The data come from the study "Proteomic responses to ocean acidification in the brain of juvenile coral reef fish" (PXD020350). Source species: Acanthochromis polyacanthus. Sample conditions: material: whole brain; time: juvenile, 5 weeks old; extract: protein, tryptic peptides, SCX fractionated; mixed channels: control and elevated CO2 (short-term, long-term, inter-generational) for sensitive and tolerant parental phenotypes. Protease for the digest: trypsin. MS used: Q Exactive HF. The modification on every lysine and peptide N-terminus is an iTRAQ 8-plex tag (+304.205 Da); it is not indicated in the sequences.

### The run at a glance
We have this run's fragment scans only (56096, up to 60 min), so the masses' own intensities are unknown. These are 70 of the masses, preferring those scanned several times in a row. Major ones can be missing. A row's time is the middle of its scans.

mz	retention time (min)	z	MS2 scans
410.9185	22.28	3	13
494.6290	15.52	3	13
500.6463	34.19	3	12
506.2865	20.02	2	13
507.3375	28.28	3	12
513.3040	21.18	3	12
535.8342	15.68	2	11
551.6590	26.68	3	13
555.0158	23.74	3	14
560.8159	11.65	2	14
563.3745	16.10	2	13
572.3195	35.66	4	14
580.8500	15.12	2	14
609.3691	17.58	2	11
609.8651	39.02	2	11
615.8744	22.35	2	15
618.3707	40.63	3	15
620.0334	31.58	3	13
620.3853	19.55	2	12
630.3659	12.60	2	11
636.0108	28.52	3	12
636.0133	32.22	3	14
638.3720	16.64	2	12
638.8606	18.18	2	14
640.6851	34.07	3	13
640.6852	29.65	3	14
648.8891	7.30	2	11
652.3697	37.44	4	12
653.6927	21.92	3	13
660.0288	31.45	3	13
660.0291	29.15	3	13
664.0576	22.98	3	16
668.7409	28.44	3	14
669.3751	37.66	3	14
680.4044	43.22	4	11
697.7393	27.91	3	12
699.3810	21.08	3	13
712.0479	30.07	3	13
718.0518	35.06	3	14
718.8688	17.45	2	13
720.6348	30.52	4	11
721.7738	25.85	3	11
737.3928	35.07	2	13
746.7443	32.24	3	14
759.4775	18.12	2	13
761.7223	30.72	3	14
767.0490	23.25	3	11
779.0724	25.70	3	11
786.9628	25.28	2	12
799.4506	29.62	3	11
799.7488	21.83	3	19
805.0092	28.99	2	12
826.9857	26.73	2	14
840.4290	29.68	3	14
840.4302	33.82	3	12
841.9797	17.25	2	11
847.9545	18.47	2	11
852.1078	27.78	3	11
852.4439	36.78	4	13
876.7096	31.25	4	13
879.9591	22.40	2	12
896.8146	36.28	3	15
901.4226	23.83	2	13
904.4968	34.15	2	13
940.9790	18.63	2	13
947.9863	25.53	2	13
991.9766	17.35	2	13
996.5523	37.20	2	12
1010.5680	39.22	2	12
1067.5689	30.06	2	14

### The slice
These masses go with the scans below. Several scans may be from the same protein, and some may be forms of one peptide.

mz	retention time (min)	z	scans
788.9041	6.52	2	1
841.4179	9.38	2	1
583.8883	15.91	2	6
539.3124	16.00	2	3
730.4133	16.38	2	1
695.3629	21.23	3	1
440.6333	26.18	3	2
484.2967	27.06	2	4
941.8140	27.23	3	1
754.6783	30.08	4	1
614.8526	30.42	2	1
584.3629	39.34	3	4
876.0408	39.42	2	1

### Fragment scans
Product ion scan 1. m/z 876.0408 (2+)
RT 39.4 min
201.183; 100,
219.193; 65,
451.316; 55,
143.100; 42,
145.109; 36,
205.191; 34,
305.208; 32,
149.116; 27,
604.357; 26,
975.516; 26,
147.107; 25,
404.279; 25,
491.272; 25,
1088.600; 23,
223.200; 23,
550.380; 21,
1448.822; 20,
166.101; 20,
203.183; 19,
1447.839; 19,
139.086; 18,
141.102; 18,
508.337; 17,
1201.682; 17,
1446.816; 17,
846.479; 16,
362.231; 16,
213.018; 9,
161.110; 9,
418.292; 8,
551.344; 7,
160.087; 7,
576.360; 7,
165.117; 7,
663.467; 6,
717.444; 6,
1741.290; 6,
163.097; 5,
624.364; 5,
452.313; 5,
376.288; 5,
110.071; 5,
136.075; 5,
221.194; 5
Peak assignments:
305.208 → cleaved tag
362.231 → b1
451.316 → y1
491.272 → b2
550.380 → y2
576.360 → a3
604.357 → b3
663.467 → y3
717.444 → b4
846.479 → b5
975.516 → b6
1088.600 → b7
1201.682 → b8
Call: GELLEELLVK
Confidence: 99%

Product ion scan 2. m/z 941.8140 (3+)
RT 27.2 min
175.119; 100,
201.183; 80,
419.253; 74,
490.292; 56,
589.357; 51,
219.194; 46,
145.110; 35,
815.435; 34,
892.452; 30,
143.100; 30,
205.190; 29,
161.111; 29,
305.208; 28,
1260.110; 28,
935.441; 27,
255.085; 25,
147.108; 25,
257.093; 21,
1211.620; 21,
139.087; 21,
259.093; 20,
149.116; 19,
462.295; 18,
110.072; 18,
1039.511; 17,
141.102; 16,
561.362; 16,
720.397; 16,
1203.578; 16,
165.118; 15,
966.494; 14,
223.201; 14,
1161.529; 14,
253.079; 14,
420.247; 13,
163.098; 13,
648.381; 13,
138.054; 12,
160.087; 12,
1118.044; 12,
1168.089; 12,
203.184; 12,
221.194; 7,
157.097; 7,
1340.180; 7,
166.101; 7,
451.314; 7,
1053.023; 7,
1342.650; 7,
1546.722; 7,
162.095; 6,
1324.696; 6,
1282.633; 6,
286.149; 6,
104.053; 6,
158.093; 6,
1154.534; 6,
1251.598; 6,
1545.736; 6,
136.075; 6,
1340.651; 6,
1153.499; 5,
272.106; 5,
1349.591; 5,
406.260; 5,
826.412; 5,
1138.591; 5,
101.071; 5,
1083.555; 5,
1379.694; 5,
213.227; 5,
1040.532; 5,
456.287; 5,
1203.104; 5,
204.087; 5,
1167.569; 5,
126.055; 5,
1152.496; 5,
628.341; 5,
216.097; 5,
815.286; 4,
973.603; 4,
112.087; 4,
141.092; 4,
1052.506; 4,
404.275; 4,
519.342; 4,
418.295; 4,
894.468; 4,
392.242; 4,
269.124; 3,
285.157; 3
Peak assignments:
101.071 → imm(Q)
104.053 → imm(M)
112.087 → imm(R-NH3)
158.093 → y1-NH3
175.119 → y1
286.149 → y2-NH3
419.253 → b1
462.295 → a2
490.292 → b2
561.362 → a3
589.357 → b3
720.397 → b4
815.435 → y8
892.452 → b6
966.494 → y18 2+
1039.511 → b7
1052.506 → y20 2+
1083.555 → y10-NH3
1118.044 → y21 2+
1138.591 → b8
1167.569 → y22 2+
1168.089 → b20 2+
1203.104 → y23 2+
1211.620 → b21 2+
1324.696 → y13-NH3
Call: NAVMGDFVESQIGAERPASASVQR
Confidence: 90%

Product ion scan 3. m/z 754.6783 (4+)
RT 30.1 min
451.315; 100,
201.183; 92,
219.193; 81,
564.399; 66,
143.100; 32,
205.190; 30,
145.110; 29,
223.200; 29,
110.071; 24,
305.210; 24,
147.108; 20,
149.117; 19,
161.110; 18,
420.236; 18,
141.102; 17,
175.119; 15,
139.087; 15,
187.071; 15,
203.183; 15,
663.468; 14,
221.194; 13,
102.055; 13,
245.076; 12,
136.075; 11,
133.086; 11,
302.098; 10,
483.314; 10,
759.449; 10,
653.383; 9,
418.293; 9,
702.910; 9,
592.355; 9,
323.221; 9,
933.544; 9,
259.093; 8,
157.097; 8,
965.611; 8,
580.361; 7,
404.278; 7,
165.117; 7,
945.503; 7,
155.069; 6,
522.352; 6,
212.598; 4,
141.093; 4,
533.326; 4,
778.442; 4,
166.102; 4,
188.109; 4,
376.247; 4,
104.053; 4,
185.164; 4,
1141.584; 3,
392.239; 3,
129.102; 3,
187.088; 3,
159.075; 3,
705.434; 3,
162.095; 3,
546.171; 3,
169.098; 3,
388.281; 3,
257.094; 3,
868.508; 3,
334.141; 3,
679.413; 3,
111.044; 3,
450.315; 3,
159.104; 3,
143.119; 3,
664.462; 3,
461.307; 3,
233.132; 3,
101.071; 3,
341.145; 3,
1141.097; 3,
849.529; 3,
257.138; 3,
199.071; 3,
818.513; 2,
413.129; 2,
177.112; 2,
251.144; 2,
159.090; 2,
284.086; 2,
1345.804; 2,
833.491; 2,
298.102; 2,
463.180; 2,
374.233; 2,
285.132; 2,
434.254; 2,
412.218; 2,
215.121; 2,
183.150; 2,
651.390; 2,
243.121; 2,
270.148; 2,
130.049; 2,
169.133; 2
Peak assignments:
102.055 → imm(E)
284.086 → int. DEG-H2O
302.098 → int. DEG
305.210 → cleaved tag
341.145 → int. PEN
392.239 → a1
420.236 → b1
451.315 → y1
463.180 → int. FADE
483.314 → b3 2+
533.326 → b2
564.399 → y2
653.383 → b6 2+
663.468 → y3
702.910 → b7 2+
759.449 → b8 2+
849.529 → y5
868.508 → b10 2+
965.611 → b3
1141.097 → b15 2+
Call: DLKPENVLFADEGEDAVLK isolated at M+1
Confidence: 99%

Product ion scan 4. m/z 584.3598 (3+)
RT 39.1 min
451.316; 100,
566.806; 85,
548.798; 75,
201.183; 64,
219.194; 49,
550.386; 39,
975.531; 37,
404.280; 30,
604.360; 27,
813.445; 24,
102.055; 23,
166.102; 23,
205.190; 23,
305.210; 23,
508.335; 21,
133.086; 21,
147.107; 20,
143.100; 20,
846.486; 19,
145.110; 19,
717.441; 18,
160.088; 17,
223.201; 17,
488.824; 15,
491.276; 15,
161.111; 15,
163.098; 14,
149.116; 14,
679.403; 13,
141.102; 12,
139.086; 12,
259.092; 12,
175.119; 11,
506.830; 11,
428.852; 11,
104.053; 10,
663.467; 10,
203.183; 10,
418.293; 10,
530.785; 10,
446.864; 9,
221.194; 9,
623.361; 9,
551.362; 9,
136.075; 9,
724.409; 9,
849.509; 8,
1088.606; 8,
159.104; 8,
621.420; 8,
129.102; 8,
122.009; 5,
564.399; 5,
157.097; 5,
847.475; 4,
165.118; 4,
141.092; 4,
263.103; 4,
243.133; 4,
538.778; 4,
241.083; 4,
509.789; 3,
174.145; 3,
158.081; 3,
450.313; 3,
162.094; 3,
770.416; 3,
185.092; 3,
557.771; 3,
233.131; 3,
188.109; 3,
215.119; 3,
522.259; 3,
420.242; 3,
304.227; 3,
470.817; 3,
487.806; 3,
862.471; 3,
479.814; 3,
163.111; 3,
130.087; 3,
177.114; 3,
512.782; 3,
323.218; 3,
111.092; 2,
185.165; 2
The same neutral mass as scan 1, at another charge and at about the same time. Shared peaks include scan 1's b3, b4, b5, b6, b7, y1, y2 and y3.
Peak assignments:
102.055 → imm(E)
305.210 → cleaved tag
451.316 → y1
491.276 → b2
550.386 → y2
604.360 → b3
663.467 → y3
717.441 → b4
846.486 → b5
975.531 → b6
1088.606 → b7
Call: GELLEELLVK
Confidence: 90%

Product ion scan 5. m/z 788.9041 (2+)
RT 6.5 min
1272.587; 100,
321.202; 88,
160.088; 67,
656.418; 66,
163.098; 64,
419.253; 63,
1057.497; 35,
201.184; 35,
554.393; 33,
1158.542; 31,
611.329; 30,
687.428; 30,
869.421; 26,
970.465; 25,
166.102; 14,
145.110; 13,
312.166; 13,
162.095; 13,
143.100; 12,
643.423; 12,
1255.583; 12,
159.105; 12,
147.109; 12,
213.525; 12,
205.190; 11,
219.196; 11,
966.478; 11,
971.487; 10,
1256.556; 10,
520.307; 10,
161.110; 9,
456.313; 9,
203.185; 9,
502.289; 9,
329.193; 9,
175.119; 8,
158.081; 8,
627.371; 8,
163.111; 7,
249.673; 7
Peak assignments:
175.119 → y1
312.166 → y3-NH3
329.193 → y3
419.253 → b1
502.289 → b2-H2O
520.307 → b2
611.329 → y6
869.421 → y10
966.478 → b8
970.465 → y11
1057.497 → y12
1158.542 → y13
Call: NTSTGGGSPGQGPR
Confidence: 99%

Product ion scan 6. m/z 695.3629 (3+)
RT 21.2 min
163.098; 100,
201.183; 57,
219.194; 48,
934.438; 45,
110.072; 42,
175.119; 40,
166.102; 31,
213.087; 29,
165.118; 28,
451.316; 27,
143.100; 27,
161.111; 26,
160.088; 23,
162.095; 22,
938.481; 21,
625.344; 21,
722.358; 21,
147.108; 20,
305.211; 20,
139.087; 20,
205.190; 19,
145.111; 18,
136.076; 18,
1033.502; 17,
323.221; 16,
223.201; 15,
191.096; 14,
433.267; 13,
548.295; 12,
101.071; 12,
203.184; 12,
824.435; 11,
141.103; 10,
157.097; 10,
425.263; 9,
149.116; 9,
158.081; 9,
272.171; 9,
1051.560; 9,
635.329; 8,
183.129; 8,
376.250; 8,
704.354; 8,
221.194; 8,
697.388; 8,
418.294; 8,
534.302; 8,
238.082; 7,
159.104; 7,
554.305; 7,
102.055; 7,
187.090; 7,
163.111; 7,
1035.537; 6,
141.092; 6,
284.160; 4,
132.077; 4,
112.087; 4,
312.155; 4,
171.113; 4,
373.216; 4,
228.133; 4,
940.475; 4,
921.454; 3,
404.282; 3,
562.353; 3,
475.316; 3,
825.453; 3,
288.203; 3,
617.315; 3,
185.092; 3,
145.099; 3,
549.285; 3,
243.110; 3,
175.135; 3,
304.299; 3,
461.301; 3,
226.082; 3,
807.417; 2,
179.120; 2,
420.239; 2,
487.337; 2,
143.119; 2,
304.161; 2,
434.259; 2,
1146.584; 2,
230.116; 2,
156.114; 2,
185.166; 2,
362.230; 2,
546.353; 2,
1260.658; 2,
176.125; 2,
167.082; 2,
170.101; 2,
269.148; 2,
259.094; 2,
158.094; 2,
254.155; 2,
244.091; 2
Peak assignments:
101.071 → imm(Q)
102.055 → imm(E)
110.072 → imm(H)
112.087 → imm(R-NH3)
158.094 → y1-NH3
175.119 → y1
176.125 → y1 13C
269.148 → y4-NH3 2+
288.203 → y2
305.211 → cleaved tag
312.155 → int. PDV
425.263 → y3
433.267 → b1
548.295 → b2
554.305 → y4
617.315 → b3-H2O
625.344 → y5
635.329 → b3
704.354 → b4-H2O
722.358 → b4
807.417 → y7-NH3
824.435 → y7
921.454 → y8-NH3
934.438 → b6
938.481 → y8
1033.502 → b7
1051.560 → y9
1146.584 → b8
1260.658 → b9
Call: QDSSPDVLNQAAEHIR
Confidence: 99%

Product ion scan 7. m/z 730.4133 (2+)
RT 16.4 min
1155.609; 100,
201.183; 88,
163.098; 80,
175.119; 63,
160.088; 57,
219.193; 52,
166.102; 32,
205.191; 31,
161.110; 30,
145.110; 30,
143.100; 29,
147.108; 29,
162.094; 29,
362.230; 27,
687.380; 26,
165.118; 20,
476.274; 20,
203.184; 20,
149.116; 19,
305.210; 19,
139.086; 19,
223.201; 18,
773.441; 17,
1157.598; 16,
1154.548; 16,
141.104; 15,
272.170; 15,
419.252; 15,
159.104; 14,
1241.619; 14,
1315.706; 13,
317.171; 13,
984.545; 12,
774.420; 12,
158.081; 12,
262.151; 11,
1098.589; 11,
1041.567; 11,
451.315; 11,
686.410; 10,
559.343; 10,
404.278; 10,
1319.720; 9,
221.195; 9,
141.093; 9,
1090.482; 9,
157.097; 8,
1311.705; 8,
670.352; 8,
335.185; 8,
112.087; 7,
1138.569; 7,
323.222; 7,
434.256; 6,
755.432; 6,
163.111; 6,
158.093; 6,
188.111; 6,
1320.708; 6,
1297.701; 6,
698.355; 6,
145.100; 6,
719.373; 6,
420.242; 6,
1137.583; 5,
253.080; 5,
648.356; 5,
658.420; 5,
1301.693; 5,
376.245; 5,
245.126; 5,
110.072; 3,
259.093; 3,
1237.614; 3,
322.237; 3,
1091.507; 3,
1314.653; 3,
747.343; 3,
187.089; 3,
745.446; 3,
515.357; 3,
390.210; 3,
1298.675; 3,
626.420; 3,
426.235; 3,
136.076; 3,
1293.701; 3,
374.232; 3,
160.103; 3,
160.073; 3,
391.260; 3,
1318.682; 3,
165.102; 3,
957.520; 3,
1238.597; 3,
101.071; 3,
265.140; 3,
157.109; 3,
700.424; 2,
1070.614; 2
Peak assignments:
101.071 → imm(Q)
112.087 → imm(R-NH3)
157.109 → y1-H2O
158.093 → y1-NH3
175.119 → y1
245.126 → y2-NH3
262.151 → y2
305.210 → cleaved tag
335.185 → y6-H2O 2+
362.230 → b1
390.210 → y3
391.260 → a2
419.252 → b2
426.235 → int. PSIQ
476.274 → b3
658.420 → a5
670.352 → y6-NH3
686.410 → b5
687.380 → y6
745.446 → a6
755.432 → b6-H2O
773.441 → b6
774.420 → y7
957.520 → b8
984.545 → y9
1041.567 → y10
1070.614 → b9
1098.589 → y11
Call: GGGPLSPSIQSR
Confidence: 50%
Runners-up: GGGPISPSIQSR (confidence 50%)

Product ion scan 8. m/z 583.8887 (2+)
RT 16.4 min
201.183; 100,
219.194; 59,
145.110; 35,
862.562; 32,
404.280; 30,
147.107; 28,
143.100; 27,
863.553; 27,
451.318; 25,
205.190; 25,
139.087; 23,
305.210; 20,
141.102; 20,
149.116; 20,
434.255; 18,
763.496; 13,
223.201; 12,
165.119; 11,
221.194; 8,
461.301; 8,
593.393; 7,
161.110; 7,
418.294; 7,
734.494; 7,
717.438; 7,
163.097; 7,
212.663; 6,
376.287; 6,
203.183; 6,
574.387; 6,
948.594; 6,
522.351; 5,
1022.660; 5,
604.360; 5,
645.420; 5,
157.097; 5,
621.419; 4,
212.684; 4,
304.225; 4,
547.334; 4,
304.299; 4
Peak assignments: no ion series assigned
Call: no peptide assigned

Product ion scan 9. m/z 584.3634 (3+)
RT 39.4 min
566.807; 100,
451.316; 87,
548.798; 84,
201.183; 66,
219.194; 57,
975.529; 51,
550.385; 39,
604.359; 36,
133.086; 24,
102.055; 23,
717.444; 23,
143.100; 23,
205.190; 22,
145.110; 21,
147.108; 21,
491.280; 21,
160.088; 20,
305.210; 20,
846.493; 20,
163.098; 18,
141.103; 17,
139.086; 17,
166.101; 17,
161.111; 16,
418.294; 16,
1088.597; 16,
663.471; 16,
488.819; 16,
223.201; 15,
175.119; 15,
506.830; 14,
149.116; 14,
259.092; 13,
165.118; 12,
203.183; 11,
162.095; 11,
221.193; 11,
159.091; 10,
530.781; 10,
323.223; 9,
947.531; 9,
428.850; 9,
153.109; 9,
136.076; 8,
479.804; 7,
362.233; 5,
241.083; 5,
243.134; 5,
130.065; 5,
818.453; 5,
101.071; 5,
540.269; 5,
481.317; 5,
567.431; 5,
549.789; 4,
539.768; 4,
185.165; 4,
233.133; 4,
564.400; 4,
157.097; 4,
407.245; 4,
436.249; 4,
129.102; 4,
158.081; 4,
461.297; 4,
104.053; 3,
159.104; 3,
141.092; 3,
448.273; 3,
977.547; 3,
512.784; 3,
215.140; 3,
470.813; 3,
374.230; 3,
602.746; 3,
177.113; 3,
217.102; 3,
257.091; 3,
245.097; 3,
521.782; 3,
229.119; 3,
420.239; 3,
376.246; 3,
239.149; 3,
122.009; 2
The same neutral mass as scan 1, at another charge and at about the same time. Shared peaks include scan 1's b3, b4, b5, b6, b7, y1, y2 and y3.
Peak assignments:
102.055 → imm(E)
305.210 → cleaved tag
362.233 → b1
451.316 → y1
491.280 → b2
550.385 → y2
604.359 → b3
663.471 → y3
717.444 → b4
846.493 → b5
947.531 → a6
975.529 → b6
1088.597 → b7
Call: GELLEELLVK
Confidence: 99%

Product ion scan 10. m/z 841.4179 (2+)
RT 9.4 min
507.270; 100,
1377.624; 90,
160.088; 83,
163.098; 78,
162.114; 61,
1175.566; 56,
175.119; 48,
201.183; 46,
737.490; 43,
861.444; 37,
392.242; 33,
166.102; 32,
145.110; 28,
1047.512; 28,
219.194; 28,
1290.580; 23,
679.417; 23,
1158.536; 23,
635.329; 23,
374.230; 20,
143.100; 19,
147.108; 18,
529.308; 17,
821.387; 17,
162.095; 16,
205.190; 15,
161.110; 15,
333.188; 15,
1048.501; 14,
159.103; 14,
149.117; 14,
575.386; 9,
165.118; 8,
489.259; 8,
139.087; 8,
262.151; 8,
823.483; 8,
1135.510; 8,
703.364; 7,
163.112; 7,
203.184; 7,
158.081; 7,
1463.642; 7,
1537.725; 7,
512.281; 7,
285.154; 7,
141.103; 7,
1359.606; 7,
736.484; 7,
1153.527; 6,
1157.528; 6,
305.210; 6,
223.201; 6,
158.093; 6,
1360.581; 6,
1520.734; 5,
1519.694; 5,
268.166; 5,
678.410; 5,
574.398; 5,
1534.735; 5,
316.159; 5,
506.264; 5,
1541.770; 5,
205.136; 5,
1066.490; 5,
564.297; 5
Peak assignments:
158.093 → y1-NH3
175.119 → y1
262.151 → y2
268.166 → int. PVA
305.210 → cleaved tag
316.159 → y3-NH3
333.188 → y3
392.242 → b1
489.259 → b2-H2O
507.270 → b2
512.281 → y5-NH3
529.308 → y5
635.329 → b3
703.364 → y7
821.387 → b5
861.444 → y9
1047.512 → y11
1048.501 → b8-H2O
1066.490 → b8
1135.510 → b9-H2O
1153.527 → b9
1158.536 → y12-NH3
1175.566 → y12
1290.580 → y13
Call: SDQGEGTSSPVASR
Confidence: 99%

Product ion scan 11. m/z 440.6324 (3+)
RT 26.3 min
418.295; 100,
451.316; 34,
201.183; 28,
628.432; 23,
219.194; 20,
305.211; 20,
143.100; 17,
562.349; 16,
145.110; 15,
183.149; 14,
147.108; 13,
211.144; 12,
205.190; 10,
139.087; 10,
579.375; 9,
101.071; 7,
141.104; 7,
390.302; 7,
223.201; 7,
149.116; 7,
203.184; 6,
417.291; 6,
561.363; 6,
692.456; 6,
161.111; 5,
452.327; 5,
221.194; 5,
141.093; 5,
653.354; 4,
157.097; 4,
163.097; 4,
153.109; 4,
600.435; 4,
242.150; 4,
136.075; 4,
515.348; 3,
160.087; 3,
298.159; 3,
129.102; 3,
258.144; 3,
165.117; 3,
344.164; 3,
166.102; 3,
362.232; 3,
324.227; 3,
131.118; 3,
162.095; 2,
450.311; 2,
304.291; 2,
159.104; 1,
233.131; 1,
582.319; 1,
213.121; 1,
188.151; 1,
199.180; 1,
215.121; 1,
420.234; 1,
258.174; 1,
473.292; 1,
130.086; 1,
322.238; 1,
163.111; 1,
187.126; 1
Peak assignments: no ion series assigned
Call: no peptide assigned

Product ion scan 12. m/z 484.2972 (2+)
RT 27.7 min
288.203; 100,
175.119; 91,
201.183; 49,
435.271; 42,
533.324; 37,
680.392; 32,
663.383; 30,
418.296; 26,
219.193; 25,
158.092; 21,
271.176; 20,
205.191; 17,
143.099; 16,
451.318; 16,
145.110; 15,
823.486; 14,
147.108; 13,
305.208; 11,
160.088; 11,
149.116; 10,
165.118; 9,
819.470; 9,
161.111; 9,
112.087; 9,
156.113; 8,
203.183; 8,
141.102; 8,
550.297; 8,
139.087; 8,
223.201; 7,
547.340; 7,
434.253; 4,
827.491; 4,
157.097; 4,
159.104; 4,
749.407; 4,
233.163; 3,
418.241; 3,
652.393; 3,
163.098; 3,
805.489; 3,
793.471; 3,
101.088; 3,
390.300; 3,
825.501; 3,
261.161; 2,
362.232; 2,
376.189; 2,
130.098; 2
Peak assignments: no ion series assigned
Call: none found

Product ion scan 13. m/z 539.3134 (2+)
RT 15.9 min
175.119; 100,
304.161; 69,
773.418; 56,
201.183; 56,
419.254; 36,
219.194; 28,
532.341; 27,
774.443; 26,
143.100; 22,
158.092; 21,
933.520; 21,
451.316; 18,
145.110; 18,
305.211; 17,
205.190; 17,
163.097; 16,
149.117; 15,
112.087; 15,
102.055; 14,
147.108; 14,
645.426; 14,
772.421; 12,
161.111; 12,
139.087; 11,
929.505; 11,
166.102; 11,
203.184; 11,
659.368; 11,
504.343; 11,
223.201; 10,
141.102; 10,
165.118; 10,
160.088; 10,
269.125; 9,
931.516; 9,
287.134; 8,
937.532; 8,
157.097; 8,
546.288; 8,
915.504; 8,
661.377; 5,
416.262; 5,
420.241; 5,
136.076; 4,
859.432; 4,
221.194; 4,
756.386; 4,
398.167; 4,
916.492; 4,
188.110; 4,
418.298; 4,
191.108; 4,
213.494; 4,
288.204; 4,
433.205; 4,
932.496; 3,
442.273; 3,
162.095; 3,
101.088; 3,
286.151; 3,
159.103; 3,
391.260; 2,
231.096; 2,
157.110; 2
Peak assignments:
102.055 → imm(E)
112.087 → imm(R-NH3)
157.110 → y1-H2O
158.092 → y1-NH3
175.119 → y1
286.151 → y2-H2O
287.134 → y2-NH3
304.161 → y2
305.211 → cleaved tag
391.260 → a2
419.254 → b2
659.368 → y5
661.377 → b4
Call: GGELLER
Confidence: 20%
Runners-up: GGLELER (confidence 10%)

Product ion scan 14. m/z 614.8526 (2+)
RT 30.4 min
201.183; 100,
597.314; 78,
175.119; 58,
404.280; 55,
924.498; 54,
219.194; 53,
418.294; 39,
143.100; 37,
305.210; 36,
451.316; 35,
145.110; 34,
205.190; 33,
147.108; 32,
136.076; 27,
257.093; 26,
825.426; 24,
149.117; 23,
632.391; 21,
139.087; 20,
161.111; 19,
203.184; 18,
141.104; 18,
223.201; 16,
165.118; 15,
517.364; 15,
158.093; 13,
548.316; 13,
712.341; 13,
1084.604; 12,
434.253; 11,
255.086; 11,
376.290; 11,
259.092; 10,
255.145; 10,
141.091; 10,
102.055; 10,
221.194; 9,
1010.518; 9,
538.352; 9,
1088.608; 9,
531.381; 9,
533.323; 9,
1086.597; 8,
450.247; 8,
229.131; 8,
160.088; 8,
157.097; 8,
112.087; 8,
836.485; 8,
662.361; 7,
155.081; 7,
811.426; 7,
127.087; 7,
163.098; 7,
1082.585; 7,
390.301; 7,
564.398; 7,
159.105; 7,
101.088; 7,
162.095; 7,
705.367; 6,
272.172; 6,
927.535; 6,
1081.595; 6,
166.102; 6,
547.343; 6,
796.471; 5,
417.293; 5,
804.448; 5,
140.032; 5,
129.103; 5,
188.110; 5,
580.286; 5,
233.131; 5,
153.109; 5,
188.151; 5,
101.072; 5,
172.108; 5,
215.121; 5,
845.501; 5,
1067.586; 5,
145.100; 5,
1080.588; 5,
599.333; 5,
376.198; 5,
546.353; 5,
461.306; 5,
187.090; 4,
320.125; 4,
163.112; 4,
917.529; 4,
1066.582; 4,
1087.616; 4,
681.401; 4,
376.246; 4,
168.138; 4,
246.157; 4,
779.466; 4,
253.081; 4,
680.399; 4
Peak assignments:
112.087 → imm(R-NH3)
158.093 → y1-NH3
175.119 → y1
229.131 → y2-NH3
246.157 → y2
320.125 → int. DFG
376.198 → y3-NH3
376.290 → a1
404.280 → b1
450.247 → y4
517.364 → b2
580.286 → y5-NH3
597.314 → y5
632.391 → b3
712.341 → y6
779.466 → b4
825.426 → y7
836.485 → b5
Call: VIDFGFAR
Confidence: 99%

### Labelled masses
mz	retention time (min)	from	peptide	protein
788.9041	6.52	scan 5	NTSTGGGSPGQGPR	Zinc finger, C3HC-type containing 1 (A0A3Q1G9P1)
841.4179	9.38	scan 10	SDQGEGTSSPVASR	Zinc finger, C3HC-type containing 1 (A0A3Q1G9P1)
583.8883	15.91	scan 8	unknown	-
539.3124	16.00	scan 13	GGELLER (only a guess)	Ribosomal protein S6 kinase (A0A3Q1G1H4), if the peptide is right
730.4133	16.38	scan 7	GGGPLSPSIQSR (I or L uncertain)	Receptor-type tyrosine-protein phosphatase F (A0A3Q1EDI4)
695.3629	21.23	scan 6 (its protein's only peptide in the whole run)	QDSSPDVLNQAAEHIR	Nidogen 1b (A0A3Q1H4M7) (rests on one peptide)
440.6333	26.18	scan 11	unknown	-
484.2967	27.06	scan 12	unknown	-
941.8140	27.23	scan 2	NAVMGDFVESQIGAERPASASVQR	Ribosomal protein S6 kinase (A0A3Q1G1H4)
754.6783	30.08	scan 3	DLKPENVLFADEGEDAVLK isolated at M+1	Ribosomal protein S6 kinase (A0A3Q1G1H4)
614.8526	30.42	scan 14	VIDFGFAR	Ribosomal protein S6 kinase (A0A3Q1G1H4)
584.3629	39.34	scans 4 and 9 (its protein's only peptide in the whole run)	GELLEELLVK	Tetraspanin (A0A3Q1GTC7) (rests on one peptide)
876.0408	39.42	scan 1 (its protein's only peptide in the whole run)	GELLEELLVK	Tetraspanin (A0A3Q1GTC7) (rests on one peptide)

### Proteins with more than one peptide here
- Scans 2, 3 and 14: 3 peptides of Ribosomal protein S6 kinase (A0A3Q1G1H4). These scans cover residues 381-404 and 538-564 of its 784 residues. Scan 13 may belong here too.
- Scans 5 and 10: 2 peptides of Zinc finger, C3HC-type containing 1 (A0A3Q1G9P1). These scans cover residues 336-349 and 466-479 of its 499 residues.